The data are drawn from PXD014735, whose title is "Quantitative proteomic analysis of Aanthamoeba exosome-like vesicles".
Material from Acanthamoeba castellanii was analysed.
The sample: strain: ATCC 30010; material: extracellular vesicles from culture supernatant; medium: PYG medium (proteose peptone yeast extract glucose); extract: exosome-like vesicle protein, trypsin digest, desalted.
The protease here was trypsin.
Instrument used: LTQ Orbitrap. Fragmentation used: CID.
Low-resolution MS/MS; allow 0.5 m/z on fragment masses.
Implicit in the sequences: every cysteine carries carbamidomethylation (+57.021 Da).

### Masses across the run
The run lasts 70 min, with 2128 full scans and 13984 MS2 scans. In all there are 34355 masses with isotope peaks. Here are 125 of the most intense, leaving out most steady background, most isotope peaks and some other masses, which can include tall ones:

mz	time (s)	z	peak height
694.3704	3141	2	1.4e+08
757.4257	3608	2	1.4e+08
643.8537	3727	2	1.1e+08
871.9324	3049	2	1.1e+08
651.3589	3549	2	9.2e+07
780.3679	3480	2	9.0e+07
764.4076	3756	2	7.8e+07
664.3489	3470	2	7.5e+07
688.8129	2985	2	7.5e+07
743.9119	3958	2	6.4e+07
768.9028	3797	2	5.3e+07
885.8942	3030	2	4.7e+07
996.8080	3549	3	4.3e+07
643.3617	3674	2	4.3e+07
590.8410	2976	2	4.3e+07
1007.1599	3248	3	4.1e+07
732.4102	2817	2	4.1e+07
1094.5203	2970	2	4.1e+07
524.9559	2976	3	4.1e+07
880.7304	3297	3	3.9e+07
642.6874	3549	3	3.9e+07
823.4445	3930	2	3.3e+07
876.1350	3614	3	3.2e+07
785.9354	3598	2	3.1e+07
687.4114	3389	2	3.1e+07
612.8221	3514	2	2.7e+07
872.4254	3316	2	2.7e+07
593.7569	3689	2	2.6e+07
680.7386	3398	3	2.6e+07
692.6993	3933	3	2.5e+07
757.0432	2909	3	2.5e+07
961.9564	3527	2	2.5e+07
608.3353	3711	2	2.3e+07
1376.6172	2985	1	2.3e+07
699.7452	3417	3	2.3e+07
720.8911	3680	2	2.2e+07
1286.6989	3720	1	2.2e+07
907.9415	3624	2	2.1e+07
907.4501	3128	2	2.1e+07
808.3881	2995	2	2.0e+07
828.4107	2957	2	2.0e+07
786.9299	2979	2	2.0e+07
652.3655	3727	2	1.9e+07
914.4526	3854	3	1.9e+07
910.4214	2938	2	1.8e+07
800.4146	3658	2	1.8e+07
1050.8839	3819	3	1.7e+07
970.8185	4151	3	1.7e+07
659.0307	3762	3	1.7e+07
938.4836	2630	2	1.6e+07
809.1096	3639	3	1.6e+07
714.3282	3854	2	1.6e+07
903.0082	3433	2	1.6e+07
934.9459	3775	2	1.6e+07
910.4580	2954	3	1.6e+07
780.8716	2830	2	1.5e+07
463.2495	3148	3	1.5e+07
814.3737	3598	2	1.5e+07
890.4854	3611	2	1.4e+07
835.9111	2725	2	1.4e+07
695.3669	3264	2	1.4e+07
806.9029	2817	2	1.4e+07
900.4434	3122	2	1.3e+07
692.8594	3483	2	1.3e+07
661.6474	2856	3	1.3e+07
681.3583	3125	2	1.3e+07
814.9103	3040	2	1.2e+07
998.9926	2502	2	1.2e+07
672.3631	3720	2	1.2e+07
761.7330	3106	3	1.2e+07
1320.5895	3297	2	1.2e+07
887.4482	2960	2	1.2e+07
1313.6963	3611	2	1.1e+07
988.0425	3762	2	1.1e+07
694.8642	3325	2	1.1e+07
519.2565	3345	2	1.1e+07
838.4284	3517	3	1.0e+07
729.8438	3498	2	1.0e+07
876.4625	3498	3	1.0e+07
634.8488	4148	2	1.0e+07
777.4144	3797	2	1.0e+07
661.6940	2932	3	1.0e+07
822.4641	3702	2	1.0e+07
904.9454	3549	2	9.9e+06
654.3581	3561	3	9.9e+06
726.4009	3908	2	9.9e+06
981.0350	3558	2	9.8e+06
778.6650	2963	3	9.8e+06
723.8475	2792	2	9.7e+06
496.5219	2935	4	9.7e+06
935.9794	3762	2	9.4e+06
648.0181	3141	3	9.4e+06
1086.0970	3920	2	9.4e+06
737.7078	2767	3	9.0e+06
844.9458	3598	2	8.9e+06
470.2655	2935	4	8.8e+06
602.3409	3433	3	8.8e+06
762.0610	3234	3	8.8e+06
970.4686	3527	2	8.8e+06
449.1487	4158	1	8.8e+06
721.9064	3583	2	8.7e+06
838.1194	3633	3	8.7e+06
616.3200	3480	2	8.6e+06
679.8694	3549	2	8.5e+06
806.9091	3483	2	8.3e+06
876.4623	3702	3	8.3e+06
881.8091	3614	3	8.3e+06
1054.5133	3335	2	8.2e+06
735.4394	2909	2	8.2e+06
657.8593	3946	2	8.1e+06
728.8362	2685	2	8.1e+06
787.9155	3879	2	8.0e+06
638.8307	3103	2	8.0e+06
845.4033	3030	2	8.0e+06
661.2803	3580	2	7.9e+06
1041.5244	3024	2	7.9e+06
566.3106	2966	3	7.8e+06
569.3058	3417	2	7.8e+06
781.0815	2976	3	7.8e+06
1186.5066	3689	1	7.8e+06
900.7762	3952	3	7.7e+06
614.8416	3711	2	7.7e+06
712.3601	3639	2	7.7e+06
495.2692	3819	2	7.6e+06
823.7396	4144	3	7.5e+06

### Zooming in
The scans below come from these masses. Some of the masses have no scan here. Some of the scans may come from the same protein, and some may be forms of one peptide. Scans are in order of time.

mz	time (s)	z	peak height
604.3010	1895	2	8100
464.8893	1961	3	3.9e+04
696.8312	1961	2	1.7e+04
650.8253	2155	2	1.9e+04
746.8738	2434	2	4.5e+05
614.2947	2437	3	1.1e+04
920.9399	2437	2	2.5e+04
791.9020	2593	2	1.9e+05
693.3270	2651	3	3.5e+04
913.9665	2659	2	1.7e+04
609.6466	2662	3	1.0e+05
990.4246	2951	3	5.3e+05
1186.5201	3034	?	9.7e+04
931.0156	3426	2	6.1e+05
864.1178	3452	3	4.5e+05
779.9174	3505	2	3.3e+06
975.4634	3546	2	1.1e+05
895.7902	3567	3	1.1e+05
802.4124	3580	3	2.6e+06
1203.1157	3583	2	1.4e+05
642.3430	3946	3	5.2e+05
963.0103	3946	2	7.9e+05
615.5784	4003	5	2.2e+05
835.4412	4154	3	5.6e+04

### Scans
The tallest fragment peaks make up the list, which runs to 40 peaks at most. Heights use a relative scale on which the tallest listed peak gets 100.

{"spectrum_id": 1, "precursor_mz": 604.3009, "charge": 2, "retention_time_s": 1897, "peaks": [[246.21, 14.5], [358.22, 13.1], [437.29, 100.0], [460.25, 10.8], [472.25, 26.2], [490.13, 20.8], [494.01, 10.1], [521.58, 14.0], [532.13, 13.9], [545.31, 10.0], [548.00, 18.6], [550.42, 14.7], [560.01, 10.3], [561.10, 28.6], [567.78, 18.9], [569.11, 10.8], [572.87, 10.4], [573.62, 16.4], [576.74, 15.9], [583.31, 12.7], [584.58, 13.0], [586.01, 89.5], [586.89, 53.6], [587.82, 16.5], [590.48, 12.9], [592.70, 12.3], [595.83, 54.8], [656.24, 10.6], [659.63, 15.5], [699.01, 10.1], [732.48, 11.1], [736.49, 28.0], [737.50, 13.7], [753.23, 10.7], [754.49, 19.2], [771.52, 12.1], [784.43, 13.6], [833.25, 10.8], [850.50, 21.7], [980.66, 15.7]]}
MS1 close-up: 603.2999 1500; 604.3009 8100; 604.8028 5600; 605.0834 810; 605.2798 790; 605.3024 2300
Peptide call: LDENEGIYVR (prob. 99%)
Protein: Major Vault Protein repeatcontaining protein (ACA1_275390, L8GQU5)
Interpreted peaks: 358.22 -> b3, 437.29 -> y3, 472.25 -> b4, 548.00 -> y9++, 550.42 -> y4, 583.31 -> b5-H2O, 736.49 -> y6, 737.50 -> y6 13C, 771.52 -> b7, 850.50 -> y7

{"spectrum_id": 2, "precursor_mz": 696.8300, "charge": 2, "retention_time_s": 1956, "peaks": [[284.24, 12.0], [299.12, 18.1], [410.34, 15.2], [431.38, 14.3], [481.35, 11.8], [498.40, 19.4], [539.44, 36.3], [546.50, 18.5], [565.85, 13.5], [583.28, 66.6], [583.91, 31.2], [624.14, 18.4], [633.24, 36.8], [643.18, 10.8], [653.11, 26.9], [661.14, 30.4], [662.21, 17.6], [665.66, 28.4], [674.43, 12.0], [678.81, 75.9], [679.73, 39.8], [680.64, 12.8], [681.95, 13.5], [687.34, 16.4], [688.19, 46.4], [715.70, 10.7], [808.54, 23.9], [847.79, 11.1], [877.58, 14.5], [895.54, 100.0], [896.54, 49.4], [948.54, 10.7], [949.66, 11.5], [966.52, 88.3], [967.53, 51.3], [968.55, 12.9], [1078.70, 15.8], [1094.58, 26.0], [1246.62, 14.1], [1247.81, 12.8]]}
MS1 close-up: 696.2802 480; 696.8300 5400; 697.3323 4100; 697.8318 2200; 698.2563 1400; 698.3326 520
Peptide call: GAVAQASFDDFHK (prob. 99%)
Protein: Major Vault Protein repeatcontaining protein (ACA1_275390, L8GQU5)
Interpreted peaks: 284.24 -> y2, 299.12 -> b4, 410.34 -> b5-NH3, 431.38 -> y3, 481.35 -> b6-NH3, 498.40 -> b6, 546.50 -> y4, 583.28 -> y10++, 624.14 -> b12++ or y11-H2O++, 633.24 -> y11++, 661.14 -> y5, 688.19 -> p-H2O++, 808.54 -> y6, 877.58 -> y7-H2O, 895.54 -> y7, 896.54 -> y7 13C, 948.54 -> y8-H2O, 966.52 -> y8, 967.53 -> y8 13C, 1094.58 -> y9, 1246.62 -> b12, 1247.81 -> b12 13C

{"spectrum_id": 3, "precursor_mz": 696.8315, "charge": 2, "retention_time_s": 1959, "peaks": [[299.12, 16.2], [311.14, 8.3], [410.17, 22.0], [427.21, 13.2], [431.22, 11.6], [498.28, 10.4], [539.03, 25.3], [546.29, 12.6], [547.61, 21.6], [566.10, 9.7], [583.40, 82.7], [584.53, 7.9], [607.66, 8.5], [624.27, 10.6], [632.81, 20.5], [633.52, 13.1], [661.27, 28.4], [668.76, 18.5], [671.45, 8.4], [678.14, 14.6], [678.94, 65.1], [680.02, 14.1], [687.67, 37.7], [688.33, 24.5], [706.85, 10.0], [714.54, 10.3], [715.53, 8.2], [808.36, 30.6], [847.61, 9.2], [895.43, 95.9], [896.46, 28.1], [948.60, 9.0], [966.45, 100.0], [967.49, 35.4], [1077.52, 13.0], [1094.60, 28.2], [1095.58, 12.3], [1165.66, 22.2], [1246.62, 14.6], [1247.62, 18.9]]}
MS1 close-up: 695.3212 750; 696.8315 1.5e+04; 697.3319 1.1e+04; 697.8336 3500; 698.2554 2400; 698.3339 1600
The same precursor as scan 2 and at about the same time. Recurring here: that scan's y4, y5, y6, y7, y8, y9, y10++ and y11++.
Peptide call: GAVAQASFDDFHK (prob. 99%)
Protein: Major Vault Protein repeatcontaining protein (ACA1_275390, L8GQU5)
Interpreted peaks: 299.12 -> b4, 410.17 -> b5-NH3, 427.21 -> b5, 431.22 -> y3, 498.28 -> b6, 546.29 -> y4, 583.40 -> y10++, 632.81 -> y11++, 661.27 -> y5, 687.67 -> p-H2O++, 808.36 -> y6, 895.43 -> y7, 896.46 -> y7 13C, 966.45 -> y8, 967.49 -> y8 13C, 1077.52 -> y9-NH3, 1094.60 -> y9, 1095.58 -> y9 13C, 1165.66 -> y10, 1246.62 -> b12 or y11-H2O, 1247.62 -> y11-NH3

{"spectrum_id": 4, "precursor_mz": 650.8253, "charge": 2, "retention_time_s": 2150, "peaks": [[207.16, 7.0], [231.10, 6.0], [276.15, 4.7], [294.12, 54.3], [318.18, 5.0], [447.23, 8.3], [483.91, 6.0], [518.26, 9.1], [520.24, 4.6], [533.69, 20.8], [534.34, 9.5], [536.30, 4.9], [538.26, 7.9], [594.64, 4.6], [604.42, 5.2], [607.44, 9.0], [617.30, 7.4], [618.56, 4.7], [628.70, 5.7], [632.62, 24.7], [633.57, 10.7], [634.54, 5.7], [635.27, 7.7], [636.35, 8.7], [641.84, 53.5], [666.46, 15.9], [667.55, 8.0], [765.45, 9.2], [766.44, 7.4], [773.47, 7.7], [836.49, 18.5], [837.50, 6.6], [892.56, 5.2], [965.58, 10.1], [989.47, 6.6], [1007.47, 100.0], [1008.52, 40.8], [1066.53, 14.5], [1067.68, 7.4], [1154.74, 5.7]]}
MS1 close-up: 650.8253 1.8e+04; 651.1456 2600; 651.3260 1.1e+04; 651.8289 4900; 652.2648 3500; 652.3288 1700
Peptide call: SFTEAVKEDFK (prob. 99%)
Protein: Beta-ureidopropionase (ACA1_295740, L8HLD9)
Interpreted peaks: 207.16 -> a2, 276.15 -> y2-H2O, 294.12 -> y2, 318.18 -> b3-H2O, 447.23 -> b4-H2O, 518.26 -> b5-H2O, 520.24 -> y4-H2O, 533.69 -> y9++, 536.30 -> b5, 538.26 -> y4, 607.44 -> y10++, 617.30 -> b6-H2O, 635.27 -> b6, 641.84 -> p-H2O++, 666.46 -> y5, 667.55 -> y5 13C, 765.45 -> y6, 836.49 -> y7, 837.50 -> y7 13C, 892.56 -> b8, 965.58 -> y8, 989.47 -> b9-H2O, 1007.47 -> b9, 1008.52 -> b9 13C, 1066.53 -> y9, 1067.68 -> y9 13C, 1154.74 -> b10

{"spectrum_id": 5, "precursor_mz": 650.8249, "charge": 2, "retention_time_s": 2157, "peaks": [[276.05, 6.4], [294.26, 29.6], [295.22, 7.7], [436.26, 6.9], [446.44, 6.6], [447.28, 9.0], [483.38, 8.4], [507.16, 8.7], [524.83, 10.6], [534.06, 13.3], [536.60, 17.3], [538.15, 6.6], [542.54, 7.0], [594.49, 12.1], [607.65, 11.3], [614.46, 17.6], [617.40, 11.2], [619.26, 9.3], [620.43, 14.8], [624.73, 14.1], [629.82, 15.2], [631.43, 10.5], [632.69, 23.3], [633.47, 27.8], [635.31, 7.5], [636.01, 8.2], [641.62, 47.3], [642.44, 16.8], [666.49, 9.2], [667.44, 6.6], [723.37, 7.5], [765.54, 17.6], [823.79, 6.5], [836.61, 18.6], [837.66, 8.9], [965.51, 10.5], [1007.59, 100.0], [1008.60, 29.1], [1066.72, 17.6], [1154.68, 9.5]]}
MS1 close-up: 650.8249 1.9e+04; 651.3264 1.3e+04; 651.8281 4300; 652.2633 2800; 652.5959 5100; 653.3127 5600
The same precursor as scan 4 and at about the same time. Recurring here: that scan's y2, y5, y6, y7, y8, y9, y9++ and y10++.
Peptide call: SFTEAVKEDFK (prob. 99%)
Protein: Beta-ureidopropionase (ACA1_295740, L8HLD9)
Interpreted peaks: 294.26 -> y2, 447.28 -> b4-H2O, 483.38 -> y8++, 534.06 -> y9++, 607.65 -> y10++, 617.40 -> b6-H2O, 635.31 -> b6, 641.62 -> p-H2O++, 666.49 -> y5, 765.54 -> y6, 836.61 -> y7, 837.66 -> y7 13C, 965.51 -> y8, 1007.59 -> b9, 1008.60 -> b9 13C, 1066.72 -> y9, 1154.68 -> b10

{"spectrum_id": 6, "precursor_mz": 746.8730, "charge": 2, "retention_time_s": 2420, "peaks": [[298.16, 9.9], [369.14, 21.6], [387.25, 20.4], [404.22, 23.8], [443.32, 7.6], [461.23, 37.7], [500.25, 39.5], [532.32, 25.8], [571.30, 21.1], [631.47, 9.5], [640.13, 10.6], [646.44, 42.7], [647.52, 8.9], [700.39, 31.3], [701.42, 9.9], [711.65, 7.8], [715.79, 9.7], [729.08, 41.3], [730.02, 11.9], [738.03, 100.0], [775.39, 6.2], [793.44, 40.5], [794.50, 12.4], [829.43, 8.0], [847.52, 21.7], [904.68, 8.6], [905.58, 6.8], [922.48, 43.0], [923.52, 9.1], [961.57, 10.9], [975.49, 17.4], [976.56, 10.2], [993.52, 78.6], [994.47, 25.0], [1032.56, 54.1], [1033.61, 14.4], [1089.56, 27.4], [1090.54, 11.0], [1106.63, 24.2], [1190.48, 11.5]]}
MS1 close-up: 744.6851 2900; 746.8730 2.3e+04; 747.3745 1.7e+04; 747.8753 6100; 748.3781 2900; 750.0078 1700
Peptide call: unknown

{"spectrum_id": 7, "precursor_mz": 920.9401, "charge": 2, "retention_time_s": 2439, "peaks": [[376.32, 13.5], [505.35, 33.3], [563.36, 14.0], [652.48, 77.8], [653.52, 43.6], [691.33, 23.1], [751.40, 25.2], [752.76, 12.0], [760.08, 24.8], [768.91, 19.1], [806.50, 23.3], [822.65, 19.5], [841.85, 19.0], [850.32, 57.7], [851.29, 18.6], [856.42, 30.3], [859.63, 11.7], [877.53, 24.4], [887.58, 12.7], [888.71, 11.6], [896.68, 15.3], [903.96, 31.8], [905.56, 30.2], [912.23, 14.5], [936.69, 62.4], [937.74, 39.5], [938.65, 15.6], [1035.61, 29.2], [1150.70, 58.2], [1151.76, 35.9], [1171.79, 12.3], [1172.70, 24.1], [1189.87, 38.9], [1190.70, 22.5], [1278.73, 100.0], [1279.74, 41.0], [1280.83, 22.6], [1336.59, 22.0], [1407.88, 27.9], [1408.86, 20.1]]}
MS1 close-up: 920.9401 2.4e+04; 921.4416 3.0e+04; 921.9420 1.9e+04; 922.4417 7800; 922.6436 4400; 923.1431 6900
Peptide call: AAYQEGADVNAVFEQTK (prob. 99%)
Protein: Uncharacterized protein (ACA1_100020, L8GJK0)
Interpreted peaks: 376.32 -> y3, 505.35 -> y4, 563.36 -> b5, 652.48 -> y5, 653.52 -> y5 13C, 691.33 -> b7, 751.40 -> y6, 806.50 -> b8, 822.65 -> y7, 850.32 -> y15++, 877.53 -> a9, 887.58 -> b9-H2O, 905.56 -> b9, 912.23 -> p-H2O++, 936.69 -> y8, 937.74 -> y8 13C, 1035.61 -> y9, 1150.70 -> y10, 1151.76 -> y10 13C, 1171.79 -> b12-H2O, 1172.70 -> b12-NH3, 1189.87 -> b12, 1190.70 -> b12 13C, 1278.73 -> y12, 1279.74 -> y12 13C, 1336.59 -> b13, 1407.88 -> y13, 1408.86 -> y13 13C

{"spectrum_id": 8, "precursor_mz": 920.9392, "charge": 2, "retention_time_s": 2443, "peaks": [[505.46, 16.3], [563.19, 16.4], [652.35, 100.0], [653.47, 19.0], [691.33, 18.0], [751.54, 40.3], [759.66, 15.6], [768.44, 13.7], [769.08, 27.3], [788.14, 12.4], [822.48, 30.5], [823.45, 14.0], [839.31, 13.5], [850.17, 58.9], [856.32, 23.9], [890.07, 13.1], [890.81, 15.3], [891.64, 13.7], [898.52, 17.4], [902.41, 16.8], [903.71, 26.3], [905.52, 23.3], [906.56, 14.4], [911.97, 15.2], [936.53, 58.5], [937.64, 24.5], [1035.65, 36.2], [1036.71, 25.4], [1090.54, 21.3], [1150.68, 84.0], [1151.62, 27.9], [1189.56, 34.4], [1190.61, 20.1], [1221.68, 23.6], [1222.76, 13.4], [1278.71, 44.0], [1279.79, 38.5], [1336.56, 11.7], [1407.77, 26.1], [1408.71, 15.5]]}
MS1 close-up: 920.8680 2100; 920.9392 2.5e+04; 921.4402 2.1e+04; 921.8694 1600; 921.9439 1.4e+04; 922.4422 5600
The same precursor as scan 7 and at about the same time. Recurring here: scan 7's y6, y7, y8, y9, y10, y12, y13 and y15++.
Peptide call: AAYQEGADVNAVFEQTK (prob. 99%)
Protein: Uncharacterized protein (ACA1_100020, L8GJK0)
Interpreted peaks: 505.46 -> y4, 563.19 -> b5, 652.35 -> y5, 653.47 -> y5 13C, 691.33 -> b7, 751.54 -> y6, 768.44 -> y14++, 822.48 -> y7, 823.45 -> y7 13C, 850.17 -> y15++, 905.52 -> b9, 906.56 -> b9 13C, 911.97 -> p-H2O++, 936.53 -> y8, 937.64 -> y8 13C, 1035.65 -> y9, 1036.71 -> y9 13C, 1090.54 -> b11, 1150.68 -> y10, 1151.62 -> y10 13C, 1189.56 -> b12, 1190.61 -> b12 13C, 1221.68 -> y11, 1222.76 -> y11 13C, 1278.71 -> y12, 1279.79 -> y12 13C, 1336.56 -> b13, 1407.77 -> y13, 1408.71 -> y13 13C

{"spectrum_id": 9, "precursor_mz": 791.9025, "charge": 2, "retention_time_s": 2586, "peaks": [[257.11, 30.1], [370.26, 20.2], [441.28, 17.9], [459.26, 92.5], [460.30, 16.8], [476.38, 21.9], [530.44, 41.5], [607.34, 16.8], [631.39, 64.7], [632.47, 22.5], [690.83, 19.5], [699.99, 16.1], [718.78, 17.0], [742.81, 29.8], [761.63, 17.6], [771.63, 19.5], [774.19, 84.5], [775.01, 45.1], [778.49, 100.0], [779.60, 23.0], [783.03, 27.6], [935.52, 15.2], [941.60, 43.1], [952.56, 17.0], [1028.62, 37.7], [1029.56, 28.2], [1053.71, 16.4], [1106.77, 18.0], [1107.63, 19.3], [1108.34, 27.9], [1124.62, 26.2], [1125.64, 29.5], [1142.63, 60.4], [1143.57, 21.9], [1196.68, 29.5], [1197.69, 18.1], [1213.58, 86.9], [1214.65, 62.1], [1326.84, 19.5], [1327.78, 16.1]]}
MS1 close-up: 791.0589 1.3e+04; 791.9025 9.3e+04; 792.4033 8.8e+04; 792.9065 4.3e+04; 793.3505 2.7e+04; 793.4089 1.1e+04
Peptide call: NAAIANSYFTAGINR (prob. 99%)
Protein: Beta-ureidopropionase (ACA1_295740, L8HLD9)
Interpreted peaks: 257.11 -> b3, 370.26 -> b4, 441.28 -> b5, 459.26 -> y4, 460.30 -> y4 13C, 530.44 -> y5, 607.34 -> y11++, 631.39 -> y6, 632.47 -> y6 13C, 778.49 -> y7, 779.60 -> y7 13C, 783.03 -> p-H2O++, 935.52 -> b9-NH3, 941.60 -> y8, 952.56 -> b9, 1028.62 -> y9, 1029.56 -> y9 13C, 1053.71 -> b10, 1107.63 -> b11-NH3, 1124.62 -> b11, 1125.64 -> y10-NH3, 1142.63 -> y10, 1143.57 -> y10 13C, 1196.68 -> y11-NH3, 1197.69 -> y11-NH3 13C, 1213.58 -> y11, 1214.65 -> y11 13C, 1326.84 -> y12, 1327.78 -> y12 13C

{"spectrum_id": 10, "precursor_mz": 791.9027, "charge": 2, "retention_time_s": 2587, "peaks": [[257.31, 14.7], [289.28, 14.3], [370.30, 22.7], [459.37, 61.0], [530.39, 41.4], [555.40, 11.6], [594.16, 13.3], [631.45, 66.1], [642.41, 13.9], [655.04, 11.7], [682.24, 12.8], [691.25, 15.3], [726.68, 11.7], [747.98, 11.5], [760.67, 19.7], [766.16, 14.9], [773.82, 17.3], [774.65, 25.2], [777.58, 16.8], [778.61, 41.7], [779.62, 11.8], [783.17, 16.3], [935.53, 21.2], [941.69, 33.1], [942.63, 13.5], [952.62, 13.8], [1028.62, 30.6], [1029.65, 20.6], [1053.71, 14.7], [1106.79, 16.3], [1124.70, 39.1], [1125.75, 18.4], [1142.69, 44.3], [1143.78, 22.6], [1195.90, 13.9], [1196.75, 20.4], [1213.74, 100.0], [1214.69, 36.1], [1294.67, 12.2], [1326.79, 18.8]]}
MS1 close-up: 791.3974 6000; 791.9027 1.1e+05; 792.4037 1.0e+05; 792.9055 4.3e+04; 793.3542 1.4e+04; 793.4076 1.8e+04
Same precursor as scan 9 and at about the same time. Shared peaks include that scan's y5, y6, y7, y8, y9, y10, y11 and y12.
Peptide call: NAAIANSYFTAGINR (prob. 99%)
Protein: Beta-ureidopropionase (ACA1_295740, L8HLD9)
Interpreted peaks: 257.31 -> b3, 289.28 -> y2, 370.30 -> b4, 459.37 -> y4, 530.39 -> y5, 555.40 -> b6, 631.45 -> y6, 642.41 -> b7, 655.04 -> y12-H2O++, 778.61 -> y7, 779.62 -> y7 13C, 783.17 -> p-H2O++, 935.53 -> b9-NH3, 941.69 -> y8, 942.63 -> y8 13C, 952.62 -> b9, 1028.62 -> y9, 1029.65 -> y9 13C, 1053.71 -> b10, 1124.70 -> b11, 1125.75 -> b11 13C, 1142.69 -> y10, 1143.78 -> y10 13C, 1196.75 -> y11-NH3, 1213.74 -> y11, 1214.69 -> y11 13C, 1294.67 -> b13, 1326.79 -> y12

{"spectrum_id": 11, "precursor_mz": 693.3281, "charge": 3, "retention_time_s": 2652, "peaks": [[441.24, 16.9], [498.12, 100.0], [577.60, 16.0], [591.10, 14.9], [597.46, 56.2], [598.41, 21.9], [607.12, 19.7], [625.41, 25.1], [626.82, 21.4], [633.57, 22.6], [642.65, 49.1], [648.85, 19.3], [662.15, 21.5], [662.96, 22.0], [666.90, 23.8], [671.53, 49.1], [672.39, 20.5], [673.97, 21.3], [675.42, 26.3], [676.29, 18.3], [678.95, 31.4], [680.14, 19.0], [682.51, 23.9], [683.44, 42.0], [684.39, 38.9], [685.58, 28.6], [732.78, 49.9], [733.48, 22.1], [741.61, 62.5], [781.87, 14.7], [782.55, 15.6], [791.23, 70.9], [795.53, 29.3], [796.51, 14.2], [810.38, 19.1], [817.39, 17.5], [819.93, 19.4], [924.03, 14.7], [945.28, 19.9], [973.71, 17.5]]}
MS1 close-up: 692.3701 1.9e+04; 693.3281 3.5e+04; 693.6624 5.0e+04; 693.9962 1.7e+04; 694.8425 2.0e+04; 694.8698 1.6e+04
Peptide call: DSAHGETIWNTAVVVGNHGN (prob. 85%)
Protein: Beta-ureidopropionase (ACA1_295740, L8HLD9)
Interpreted peaks: 441.24 -> y4, 498.12 -> y5, 597.46 -> y6, 598.41 -> y6 13C, 607.12 -> b11++, 633.57 -> b12-H2O++, 642.65 -> b12++, 741.61 -> y14++ or b14++, 791.23 -> b15++, 795.53 -> y8, 796.51 -> y8 13C, 945.28 -> b18++

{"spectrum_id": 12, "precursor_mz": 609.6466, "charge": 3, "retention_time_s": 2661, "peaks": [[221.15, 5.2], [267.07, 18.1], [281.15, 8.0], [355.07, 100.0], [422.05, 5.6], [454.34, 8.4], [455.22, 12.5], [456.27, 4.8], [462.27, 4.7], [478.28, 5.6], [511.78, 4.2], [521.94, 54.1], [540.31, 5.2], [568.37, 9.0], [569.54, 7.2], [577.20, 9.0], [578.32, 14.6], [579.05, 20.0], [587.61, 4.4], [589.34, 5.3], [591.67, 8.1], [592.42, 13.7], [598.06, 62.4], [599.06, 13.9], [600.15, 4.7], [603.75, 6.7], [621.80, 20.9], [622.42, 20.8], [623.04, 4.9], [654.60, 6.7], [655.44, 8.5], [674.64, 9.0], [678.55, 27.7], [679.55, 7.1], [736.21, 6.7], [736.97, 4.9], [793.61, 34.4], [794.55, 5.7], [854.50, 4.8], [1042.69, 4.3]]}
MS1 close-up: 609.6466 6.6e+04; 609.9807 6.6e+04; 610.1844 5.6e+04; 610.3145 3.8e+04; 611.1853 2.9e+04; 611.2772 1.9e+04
Peptide call: QLDDLSISLNEHSSLR (prob. 99%)
Protein: DUF4139 domain-containing protein (ACA1_095690, L8GJ92)
Interpreted peaks: 454.34 -> b4-H2O, 455.22 -> b4-NH3, 456.27 -> b4-NH3 13C, 462.27 -> y4, 478.28 -> y8++, 521.94 -> y9++, 568.37 -> b5-NH3, 578.32 -> y10++, 603.75 -> p-H2O+++, 621.80 -> y11++, 655.44 -> b6-NH3, 678.55 -> y12++, 736.21 -> y13++, 793.61 -> y14++, 854.50 -> b8-H2O, 1042.69 -> y9

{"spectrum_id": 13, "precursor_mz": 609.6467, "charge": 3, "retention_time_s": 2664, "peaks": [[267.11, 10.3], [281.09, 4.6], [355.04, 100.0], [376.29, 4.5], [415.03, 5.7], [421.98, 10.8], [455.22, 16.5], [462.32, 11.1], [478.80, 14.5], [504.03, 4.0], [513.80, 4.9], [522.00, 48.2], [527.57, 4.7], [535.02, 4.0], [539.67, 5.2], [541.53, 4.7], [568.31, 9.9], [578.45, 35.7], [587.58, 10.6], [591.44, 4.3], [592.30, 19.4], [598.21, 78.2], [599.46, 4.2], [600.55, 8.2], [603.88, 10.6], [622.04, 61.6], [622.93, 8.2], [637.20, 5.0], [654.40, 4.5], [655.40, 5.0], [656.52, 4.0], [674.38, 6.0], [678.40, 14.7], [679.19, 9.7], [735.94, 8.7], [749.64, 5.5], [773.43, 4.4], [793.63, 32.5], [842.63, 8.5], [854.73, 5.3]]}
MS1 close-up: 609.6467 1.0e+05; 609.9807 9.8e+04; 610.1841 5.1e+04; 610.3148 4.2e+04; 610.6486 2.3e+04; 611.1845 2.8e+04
Same precursor as scan 12 and at about the same time. Recurring here: that scan's y4, y9++, y10++, y11++, y12++, y13++ and y14++.
Peptide call: QLDDLSISLNEHSSLR (prob. 99%)
Protein: DUF4139 domain-containing protein (ACA1_095690, L8GJ92)
Interpreted peaks: 421.98 -> y7++, 455.22 -> b4-NH3, 462.32 -> y4, 522.00 -> y9++, 568.31 -> b5-NH3, 578.45 -> y10++, 603.88 -> p-H2O+++, 622.04 -> y11++, 654.40 -> b6-H2O, 674.38 -> b12-H2O++, 678.40 -> y12++, 735.94 -> y13++, 793.63 -> y14++, 842.63 -> y7

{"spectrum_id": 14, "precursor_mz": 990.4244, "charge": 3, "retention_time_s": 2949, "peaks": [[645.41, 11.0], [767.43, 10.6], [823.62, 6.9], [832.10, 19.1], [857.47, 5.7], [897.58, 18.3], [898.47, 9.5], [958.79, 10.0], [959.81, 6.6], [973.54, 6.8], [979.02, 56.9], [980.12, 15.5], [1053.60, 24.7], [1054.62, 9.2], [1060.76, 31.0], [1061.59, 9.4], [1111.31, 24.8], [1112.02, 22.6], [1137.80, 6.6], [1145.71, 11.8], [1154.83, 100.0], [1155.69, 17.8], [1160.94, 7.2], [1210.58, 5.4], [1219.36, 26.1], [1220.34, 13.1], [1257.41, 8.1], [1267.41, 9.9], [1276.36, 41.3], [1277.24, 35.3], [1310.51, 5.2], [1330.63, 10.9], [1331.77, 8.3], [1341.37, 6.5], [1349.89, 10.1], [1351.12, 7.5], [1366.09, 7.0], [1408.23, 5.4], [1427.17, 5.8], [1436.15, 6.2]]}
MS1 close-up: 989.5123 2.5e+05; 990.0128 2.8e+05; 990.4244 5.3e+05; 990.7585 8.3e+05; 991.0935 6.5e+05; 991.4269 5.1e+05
Peptide call: VGDFNESTYYMEGNDGHPVFETEFGK (prob. 99%)
Protein: Beta-ureidopropionase (ACA1_295740, L8HLD9)
Interpreted peaks: 767.43 -> y14++, 832.10 -> y15++, 857.47 -> y7, 897.58 -> y16++, 958.79 -> b17++, 979.02 -> y17++, 1053.60 -> y9, 1054.62 -> y9 13C, 1060.76 -> y18++, 1111.31 -> y19++, 1145.71 -> y20-H2O++, 1154.83 -> y20++, 1219.36 -> y21++, 1276.36 -> y22++, 1310.51 -> b23++, 1349.89 -> y23++

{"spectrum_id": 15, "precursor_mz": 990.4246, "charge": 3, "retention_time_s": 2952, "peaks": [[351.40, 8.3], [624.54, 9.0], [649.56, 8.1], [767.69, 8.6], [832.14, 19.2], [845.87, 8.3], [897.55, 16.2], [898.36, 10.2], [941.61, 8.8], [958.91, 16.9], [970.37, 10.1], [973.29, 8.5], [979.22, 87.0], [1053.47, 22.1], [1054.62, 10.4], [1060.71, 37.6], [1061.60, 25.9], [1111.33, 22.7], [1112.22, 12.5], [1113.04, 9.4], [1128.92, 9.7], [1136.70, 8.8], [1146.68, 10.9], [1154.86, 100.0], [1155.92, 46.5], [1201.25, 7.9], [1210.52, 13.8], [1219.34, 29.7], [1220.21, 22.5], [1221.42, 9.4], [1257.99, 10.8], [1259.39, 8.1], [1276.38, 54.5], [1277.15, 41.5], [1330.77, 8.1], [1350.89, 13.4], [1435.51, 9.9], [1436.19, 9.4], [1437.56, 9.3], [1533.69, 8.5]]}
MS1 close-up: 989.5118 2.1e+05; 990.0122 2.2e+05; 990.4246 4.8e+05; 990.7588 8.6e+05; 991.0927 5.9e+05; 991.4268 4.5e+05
The same precursor as scan 14 and at about the same time. Recurring here: that scan's y15++, y16++, y17++, y18++, y19++, y20++, y21++ and y22++.
Peptide call: VGDFNESTYYMEGNDGHPVFETEFGK (prob. 99%)
Protein: Beta-ureidopropionase (ACA1_295740, L8HLD9)
Interpreted peaks: 351.40 -> y3, 624.54 -> y11++, 767.69 -> y14++, 832.14 -> y15++, 897.55 -> y16++, 958.91 -> b17++, 979.22 -> y17++, 1053.47 -> y9, 1054.62 -> y9 13C, 1060.71 -> y18++, 1111.33 -> y19++, 1154.86 -> y20++, 1219.34 -> y21++, 1276.38 -> y22++, 1435.51 -> y25++, 1533.69 -> y14

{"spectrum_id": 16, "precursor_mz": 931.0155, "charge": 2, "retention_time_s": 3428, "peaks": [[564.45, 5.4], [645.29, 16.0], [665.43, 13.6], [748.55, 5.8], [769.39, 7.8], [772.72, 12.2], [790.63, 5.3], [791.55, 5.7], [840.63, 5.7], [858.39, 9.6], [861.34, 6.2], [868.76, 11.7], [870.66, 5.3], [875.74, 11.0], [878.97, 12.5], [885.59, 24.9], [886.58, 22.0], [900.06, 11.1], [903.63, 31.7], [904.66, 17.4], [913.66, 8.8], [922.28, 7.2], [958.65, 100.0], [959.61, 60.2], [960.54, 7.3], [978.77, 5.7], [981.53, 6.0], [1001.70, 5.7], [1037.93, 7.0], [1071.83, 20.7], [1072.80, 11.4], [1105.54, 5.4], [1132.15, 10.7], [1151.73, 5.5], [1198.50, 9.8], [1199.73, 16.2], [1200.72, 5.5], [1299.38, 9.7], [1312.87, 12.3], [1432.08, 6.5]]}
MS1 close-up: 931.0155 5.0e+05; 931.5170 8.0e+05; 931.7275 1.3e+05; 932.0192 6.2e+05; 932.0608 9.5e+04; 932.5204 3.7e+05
Peptide call: LGTNYLQIPINAPFATK (prob. 90%)
Protein: Catalase (ACA1_031660, L8GTN6)
Interpreted peaks: 645.29 -> b6-NH3, 748.55 -> y7, 790.63 -> b7, 885.59 -> b8-H2O, 903.63 -> b8, 904.66 -> b8 13C, 922.28 -> p-H2O++, 958.65 -> y9, 959.61 -> y9 13C, 1071.83 -> y10, 1072.80 -> y10 13C, 1199.73 -> y11, 1200.72 -> y11 13C, 1312.87 -> y12

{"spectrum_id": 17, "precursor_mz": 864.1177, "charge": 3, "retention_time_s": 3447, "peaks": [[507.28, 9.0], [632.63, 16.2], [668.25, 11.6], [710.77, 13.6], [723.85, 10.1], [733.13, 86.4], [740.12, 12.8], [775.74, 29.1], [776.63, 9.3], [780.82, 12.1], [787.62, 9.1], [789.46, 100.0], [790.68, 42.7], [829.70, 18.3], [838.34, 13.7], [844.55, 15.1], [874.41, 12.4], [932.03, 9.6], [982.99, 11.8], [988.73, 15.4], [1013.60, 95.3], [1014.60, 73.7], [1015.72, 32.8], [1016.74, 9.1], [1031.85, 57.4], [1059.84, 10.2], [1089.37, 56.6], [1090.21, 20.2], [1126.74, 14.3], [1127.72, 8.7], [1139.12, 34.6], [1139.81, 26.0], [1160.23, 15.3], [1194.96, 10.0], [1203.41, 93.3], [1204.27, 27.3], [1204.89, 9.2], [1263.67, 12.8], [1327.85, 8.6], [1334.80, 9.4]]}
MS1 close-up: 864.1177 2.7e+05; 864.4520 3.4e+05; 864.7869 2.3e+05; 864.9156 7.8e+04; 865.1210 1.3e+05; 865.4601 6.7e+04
Peptide call: GKEVDSLDAVLEAHLPEAELAEVR (prob. 99%)
Protein: Beta-ureidopropionase (ACA1_295740, L8HLD9)
Interpreted peaks: 632.63 -> y11++, 668.25 -> y12++, 733.13 -> b14++, 787.62 -> y7, 838.34 -> b16++ or y15++, 844.55 -> b8, 874.41 -> y16++, 1013.60 -> y9, 1031.85 -> y19++, 1089.37 -> y20++, 1126.74 -> y10, 1203.41 -> y22++, 1263.67 -> y11, 1327.85 -> b13, 1334.80 -> y12

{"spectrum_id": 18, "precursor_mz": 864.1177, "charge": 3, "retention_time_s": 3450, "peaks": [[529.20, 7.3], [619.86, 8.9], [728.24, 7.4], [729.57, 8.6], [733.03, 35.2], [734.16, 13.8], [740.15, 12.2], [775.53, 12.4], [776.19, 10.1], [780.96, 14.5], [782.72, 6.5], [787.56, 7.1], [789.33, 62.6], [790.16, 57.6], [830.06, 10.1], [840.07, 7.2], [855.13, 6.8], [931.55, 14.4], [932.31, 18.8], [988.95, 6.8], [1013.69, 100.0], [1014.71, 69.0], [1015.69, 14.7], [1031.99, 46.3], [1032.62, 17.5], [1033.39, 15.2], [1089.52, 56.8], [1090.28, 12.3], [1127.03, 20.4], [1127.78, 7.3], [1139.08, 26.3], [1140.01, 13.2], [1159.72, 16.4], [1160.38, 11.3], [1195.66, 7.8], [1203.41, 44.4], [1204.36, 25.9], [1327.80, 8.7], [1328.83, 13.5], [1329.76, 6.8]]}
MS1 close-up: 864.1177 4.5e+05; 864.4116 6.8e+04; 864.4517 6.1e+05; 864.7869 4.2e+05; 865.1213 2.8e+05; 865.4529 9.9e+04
The same precursor as scan 17 and at about the same time. Shared peaks include scan 17's b13, y7, y9, y19++, y20++ and y22++.
Peptide call: GKEVDSLDAVLEAHLPEAELAEVR (prob. 90%)
Protein: Beta-ureidopropionase (ACA1_295740, L8HLD9)
Interpreted peaks: 529.20 -> b5, 729.57 -> b7, 787.56 -> y7, 789.33 -> y14++, 931.55 -> y17++, 1013.69 -> y9, 1031.99 -> y19++, 1089.52 -> y20++, 1139.08 -> y21++, 1203.41 -> y22++, 1327.80 -> b13

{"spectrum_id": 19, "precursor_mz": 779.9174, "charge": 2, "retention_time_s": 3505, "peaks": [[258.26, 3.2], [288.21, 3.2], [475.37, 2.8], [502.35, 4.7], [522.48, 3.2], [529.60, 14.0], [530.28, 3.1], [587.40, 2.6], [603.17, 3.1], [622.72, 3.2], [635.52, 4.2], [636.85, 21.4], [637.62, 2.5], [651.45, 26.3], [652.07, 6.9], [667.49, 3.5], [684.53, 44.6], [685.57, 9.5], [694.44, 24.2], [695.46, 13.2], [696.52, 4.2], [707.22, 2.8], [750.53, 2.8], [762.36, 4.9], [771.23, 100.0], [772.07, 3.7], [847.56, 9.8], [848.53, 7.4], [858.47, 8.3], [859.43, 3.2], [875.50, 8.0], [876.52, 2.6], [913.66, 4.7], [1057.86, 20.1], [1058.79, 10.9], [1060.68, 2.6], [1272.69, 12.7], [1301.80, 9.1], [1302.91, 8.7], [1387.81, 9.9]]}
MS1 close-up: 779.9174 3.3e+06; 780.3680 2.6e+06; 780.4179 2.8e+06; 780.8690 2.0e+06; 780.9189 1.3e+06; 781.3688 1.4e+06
Peptide call: QEPFPLYPGELLR (prob. 99%)
Protein: Major Vault Protein repeatcontaining protein (ACA1_275390, L8GQU5)
Interpreted peaks: 258.26 -> b2, 288.21 -> y2, 502.35 -> b4, 529.60 -> y9++, 530.28 -> y4, 587.40 -> y5, 603.17 -> y10++, 651.45 -> y11++, 667.49 -> y6-NH3, 684.53 -> y6, 685.57 -> y6 13C, 694.44 -> b6-H2O, 771.23 -> p-H2O++, 847.56 -> y7, 858.47 -> b7-NH3, 859.43 -> b7-NH3 13C, 875.50 -> b7, 876.52 -> b7 13C, 1057.86 -> y9, 1058.79 -> y9 13C, 1301.80 -> y11, 1302.91 -> y11 13C

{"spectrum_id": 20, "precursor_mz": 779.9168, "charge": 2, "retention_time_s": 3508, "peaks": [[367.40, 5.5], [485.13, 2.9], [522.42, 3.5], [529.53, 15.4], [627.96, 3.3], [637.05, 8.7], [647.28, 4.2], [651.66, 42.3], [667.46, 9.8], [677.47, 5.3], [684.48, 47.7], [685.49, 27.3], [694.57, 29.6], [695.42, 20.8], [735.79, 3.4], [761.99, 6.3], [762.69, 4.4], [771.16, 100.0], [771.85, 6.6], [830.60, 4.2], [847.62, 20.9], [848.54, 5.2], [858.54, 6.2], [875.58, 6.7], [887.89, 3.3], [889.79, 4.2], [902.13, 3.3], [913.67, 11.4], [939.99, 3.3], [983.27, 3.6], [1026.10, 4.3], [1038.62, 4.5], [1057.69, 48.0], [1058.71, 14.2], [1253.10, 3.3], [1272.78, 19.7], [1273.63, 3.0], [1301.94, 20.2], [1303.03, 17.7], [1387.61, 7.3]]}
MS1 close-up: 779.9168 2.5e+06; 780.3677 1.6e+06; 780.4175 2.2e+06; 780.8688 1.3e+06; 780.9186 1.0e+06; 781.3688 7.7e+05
Same precursor as scan 19 and at about the same time. The peaks in common include that scan's b7, y6, y7, y9, y9++, y11 and y11++.
Peptide call: QEPFPLYPGELLR (prob. 85%)
Protein: Major Vault Protein repeatcontaining protein (ACA1_275390, L8GQU5)
Interpreted peaks: 529.53 -> y9++, 651.66 -> y11++, 667.46 -> y6-NH3, 684.48 -> y6, 685.49 -> y6 13C, 694.57 -> b6-H2O, 771.16 -> p-H2O++, 830.60 -> y7-NH3, 847.62 -> y7, 848.54 -> y7 13C, 858.54 -> b7-NH3, 875.58 -> b7, 1057.69 -> y9, 1058.71 -> y9 13C, 1301.94 -> y11, 1303.03 -> y11 13C

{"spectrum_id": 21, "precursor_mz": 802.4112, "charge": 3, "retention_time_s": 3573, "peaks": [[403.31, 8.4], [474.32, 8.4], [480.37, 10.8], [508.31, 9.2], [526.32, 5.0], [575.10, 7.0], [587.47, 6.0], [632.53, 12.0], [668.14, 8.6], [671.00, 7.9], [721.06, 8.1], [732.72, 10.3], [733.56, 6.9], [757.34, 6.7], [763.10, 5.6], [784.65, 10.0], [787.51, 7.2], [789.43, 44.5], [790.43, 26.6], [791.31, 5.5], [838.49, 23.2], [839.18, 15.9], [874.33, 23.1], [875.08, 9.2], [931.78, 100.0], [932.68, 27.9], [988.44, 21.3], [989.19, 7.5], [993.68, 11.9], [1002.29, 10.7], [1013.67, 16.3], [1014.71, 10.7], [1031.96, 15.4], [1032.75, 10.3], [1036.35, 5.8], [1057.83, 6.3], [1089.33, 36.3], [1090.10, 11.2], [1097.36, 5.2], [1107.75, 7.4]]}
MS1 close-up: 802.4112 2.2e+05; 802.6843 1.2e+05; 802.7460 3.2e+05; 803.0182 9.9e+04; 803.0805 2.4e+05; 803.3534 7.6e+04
Against scan 17, the neutral mass is about 185.12 Da lighter. The peaks in common include that scan's y7, y9, y11++, y12++, y16++, y19++ and y20++.
Peptide call: EVDSLDAVLEAHLPEAELAEVR (prob. 99%)
Protein: Beta-ureidopropionase (ACA1_295740, L8HLD9)
Interpreted peaks: 403.31 -> y3, 474.32 -> y4, 587.47 -> y5, 632.53 -> y11++, 668.14 -> y12++, 732.72 -> y13++, 787.51 -> y7, 838.49 -> y15++, 874.33 -> y16++, 931.78 -> y17++, 988.44 -> y18++, 1002.29 -> b19++, 1013.67 -> y9, 1014.71 -> y9 13C, 1031.96 -> y19++, 1057.83 -> b20-H2O++, 1089.33 -> y20++

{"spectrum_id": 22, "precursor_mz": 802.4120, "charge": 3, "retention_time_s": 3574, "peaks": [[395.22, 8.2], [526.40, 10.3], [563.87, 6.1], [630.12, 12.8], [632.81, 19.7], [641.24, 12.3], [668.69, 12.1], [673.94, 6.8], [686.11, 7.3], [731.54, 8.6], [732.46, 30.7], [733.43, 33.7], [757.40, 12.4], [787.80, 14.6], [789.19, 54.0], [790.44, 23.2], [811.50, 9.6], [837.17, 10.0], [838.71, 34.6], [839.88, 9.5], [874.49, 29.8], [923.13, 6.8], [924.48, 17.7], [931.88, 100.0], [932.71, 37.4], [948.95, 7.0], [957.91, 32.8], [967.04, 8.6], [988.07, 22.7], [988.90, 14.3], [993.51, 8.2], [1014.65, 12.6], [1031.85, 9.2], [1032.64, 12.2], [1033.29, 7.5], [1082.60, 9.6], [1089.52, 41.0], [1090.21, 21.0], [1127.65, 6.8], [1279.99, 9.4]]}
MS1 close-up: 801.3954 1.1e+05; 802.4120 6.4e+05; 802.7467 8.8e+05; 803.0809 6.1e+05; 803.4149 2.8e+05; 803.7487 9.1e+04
Same precursor as scan 21 and at about the same time. Recurring here: that scan's y11++, y13++, y15++, y17++, y18++, y19++ and y20++.
Peptide call: EVDSLDAVLEAHLPEAELAEVR (prob. 90%)
Protein: Beta-ureidopropionase (ACA1_295740, L8HLD9)
Interpreted peaks: 526.40 -> y14+++ or b5-H2O, 563.87 -> y10++, 632.81 -> y11++, 641.24 -> b6-H2O, 732.46 -> y13++, 789.19 -> y14++, 811.50 -> b8-H2O, 838.71 -> y15++, 924.48 -> b9-H2O, 931.88 -> y17++, 988.07 -> y18++, 1031.85 -> y19++, 1089.52 -> y20++

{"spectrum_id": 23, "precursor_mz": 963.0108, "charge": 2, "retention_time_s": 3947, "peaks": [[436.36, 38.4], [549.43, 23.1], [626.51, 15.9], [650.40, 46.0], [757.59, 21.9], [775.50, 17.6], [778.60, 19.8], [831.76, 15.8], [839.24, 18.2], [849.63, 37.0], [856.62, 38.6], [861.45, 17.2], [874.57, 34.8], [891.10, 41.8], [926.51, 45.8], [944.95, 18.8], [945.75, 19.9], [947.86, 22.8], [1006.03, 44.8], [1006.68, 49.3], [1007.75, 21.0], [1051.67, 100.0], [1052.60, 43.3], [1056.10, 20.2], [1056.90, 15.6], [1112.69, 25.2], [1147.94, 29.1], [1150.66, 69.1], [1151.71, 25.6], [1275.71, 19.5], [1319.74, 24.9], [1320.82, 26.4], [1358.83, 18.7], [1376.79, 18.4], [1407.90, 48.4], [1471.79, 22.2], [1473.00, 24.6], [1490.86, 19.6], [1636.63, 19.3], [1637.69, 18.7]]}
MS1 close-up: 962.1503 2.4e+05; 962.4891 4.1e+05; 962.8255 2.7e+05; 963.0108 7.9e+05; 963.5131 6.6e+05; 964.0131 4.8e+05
Peptide call: TFVGLSGLVSDAQTLFNR (prob. 99%)
Protein: 20S proteasome subunit beta 3, putative (ACA1_291470, L8HIC0)
Interpreted peaks: 436.36 -> y3, 549.43 -> y4, 650.40 -> y5, 757.59 -> b8-H2O, 775.50 -> b8, 778.60 -> y6, 839.24 -> y16++, 849.63 -> y7, 856.62 -> b9-H2O, 874.57 -> b9, 1051.67 -> y9, 1052.60 -> y9 13C, 1150.66 -> y10, 1151.71 -> y10 13C, 1275.71 -> b13, 1320.82 -> y12, 1358.83 -> b14-H2O, 1376.79 -> b14, 1407.90 -> y13

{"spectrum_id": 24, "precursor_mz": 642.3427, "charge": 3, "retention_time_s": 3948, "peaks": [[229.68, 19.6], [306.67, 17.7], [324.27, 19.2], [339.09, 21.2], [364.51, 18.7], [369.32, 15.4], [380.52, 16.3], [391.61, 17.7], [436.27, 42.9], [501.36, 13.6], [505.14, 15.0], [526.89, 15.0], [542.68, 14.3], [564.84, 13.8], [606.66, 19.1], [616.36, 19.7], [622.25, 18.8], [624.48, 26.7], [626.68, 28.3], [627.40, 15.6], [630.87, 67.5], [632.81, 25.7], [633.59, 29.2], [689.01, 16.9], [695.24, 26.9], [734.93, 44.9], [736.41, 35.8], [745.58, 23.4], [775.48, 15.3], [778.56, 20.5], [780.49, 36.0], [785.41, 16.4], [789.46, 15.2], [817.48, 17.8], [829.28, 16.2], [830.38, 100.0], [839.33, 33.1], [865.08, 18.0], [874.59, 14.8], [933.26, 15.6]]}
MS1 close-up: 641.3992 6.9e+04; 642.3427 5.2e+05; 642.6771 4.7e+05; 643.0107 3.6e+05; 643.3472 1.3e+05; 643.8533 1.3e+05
Same neutral mass as scan 23, at another charge and at about the same time. Shared peaks include scan 23's b8, b9, y3, y6 and y16++.
Peptide call: TFVGLSGLVSDAQTLFNR (prob. 90%)
Protein: 20S proteasome subunit beta 3, putative (ACA1_291470, L8HIC0)
Interpreted peaks: 436.27 -> y3, 632.81 -> y11++, 689.01 -> b14++, 736.41 -> b15-H2O++, 745.58 -> b15++, 775.48 -> b8, 778.56 -> y6, 780.49 -> y15-H2O++, 789.46 -> y15++, 839.33 -> y16++, 874.59 -> b9

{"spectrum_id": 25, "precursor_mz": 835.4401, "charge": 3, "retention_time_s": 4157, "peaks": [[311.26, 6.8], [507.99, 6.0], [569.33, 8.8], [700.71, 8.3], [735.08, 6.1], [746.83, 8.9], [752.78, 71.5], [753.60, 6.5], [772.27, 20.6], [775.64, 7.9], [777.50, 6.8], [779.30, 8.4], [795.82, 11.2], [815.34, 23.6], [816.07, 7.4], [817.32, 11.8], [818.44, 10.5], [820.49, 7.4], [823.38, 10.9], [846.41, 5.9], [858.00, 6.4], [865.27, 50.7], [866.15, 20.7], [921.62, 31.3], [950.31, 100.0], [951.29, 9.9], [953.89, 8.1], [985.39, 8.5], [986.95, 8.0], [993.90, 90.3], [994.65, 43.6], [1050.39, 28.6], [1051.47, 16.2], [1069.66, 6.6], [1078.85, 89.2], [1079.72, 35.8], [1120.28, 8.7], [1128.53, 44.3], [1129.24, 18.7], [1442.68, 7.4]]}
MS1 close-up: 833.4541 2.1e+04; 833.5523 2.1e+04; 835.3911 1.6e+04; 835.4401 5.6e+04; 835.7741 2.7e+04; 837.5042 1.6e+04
Peptide call: TFVGLSGLVSDAQTLFNRFQFR with an M+1 precursor (prob. 80%); else TFVGLSGLVSDAQ[Deamidated]TLFNRFQFR (prob. 15%)
Protein: 20S proteasome subunit beta 3, putative (ACA1_291470, L8HIC0)
Interpreted peaks under the best match: 507.99 -> y7++, 700.71 -> y18+++, 752.78 -> y20+++, 772.27 -> y12++, 775.64 -> b8, 815.34 -> y13++, 846.41 -> a9, 865.27 -> y14++, 921.62 -> y15++, 950.31 -> y16++, 953.89 -> b18++, 993.90 -> y17++, 1050.39 -> y18++, 1069.66 -> y19-H2O++, 1078.85 -> y19++, 1128.53 -> y20++

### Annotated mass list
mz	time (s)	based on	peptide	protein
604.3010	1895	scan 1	LDENEGIYVR	Major Vault Protein repeatcontaining protein (L8GQU5)
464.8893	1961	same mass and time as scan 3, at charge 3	GAVAQASFDDFHK	Major Vault Protein repeatcontaining protein (L8GQU5)
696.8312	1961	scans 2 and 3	GAVAQASFDDFHK	Major Vault Protein repeatcontaining protein (L8GQU5)
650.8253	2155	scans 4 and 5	SFTEAVKEDFK	Beta-ureidopropionase (L8HLD9)
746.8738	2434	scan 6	not assigned	-
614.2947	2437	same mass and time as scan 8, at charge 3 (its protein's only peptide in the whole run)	AAYQEGADVNAVFEQTK	Uncharacterized protein (L8GJK0) (rests on one peptide)
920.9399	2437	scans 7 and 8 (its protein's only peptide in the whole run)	AAYQEGADVNAVFEQTK	Uncharacterized protein (L8GJK0) (rests on one peptide)
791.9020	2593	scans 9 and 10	NAAIANSYFTAGINR	Beta-ureidopropionase (L8HLD9)
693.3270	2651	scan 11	DSAHGETIWNTAVVVGNHGN	Beta-ureidopropionase (L8HLD9)
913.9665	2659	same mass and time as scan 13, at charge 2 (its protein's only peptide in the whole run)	QLDDLSISLNEHSSLR	DUF4139 domain-containing protein (L8GJ92) (rests on one peptide)
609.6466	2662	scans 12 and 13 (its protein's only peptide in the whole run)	QLDDLSISLNEHSSLR	DUF4139 domain-containing protein (L8GJ92) (rests on one peptide)
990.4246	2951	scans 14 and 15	VGDFNESTYYMEGNDGHPVFETEFGK	Beta-ureidopropionase (L8HLD9)
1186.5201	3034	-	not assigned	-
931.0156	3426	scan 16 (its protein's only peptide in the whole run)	LGTNYLQIPINAPFATK	Catalase (L8GTN6) (rests on one peptide)
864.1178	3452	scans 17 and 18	GKEVDSLDAVLEAHLPEAELAEVR	Beta-ureidopropionase (L8HLD9)
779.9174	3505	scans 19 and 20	QEPFPLYPGELLR	Major Vault Protein repeatcontaining protein (L8GQU5)
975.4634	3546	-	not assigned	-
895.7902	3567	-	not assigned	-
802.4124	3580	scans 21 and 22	EVDSLDAVLEAHLPEAELAEVR	Beta-ureidopropionase (L8HLD9)
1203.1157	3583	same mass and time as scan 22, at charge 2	EVDSLDAVLEAHLPEAELAEVR	Beta-ureidopropionase (L8HLD9)
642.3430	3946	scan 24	TFVGLSGLVSDAQTLFNR	20S proteasome subunit beta 3, putative (L8HIC0)
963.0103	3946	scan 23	TFVGLSGLVSDAQTLFNR	20S proteasome subunit beta 3, putative (L8HIC0)
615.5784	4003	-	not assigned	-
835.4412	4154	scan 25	TFVGLSGLVSDAQTLFNRFQFR with an M+1 precursor (uncertain)	20S proteasome subunit beta 3, putative (L8HIC0)

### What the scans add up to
- Scans 1, 2, 3, 19 and 20: 3 peptides of Major Vault Protein repeatcontaining protein (ACA1_275390, L8GQU5). These scans cover residues 65-77, 344-353 and 545-557 of its 774 residues.
- Scans 4, 5, 9, 10, 11, 14, 15, 17, 18, 21 and 22: 6 peptides of Beta-ureidopropionase (ACA1_295740, L8HLD9). These scans cover residues 15-38, 182-201, 214-239, 286-300 and 352-362 of its 373 residues.
- Scans 23, 24 and 25: 2 peptides of 20S proteasome subunit beta 3, putative (ACA1_291470, L8HIC0). These scans cover residues 36-57 of its 192 residues.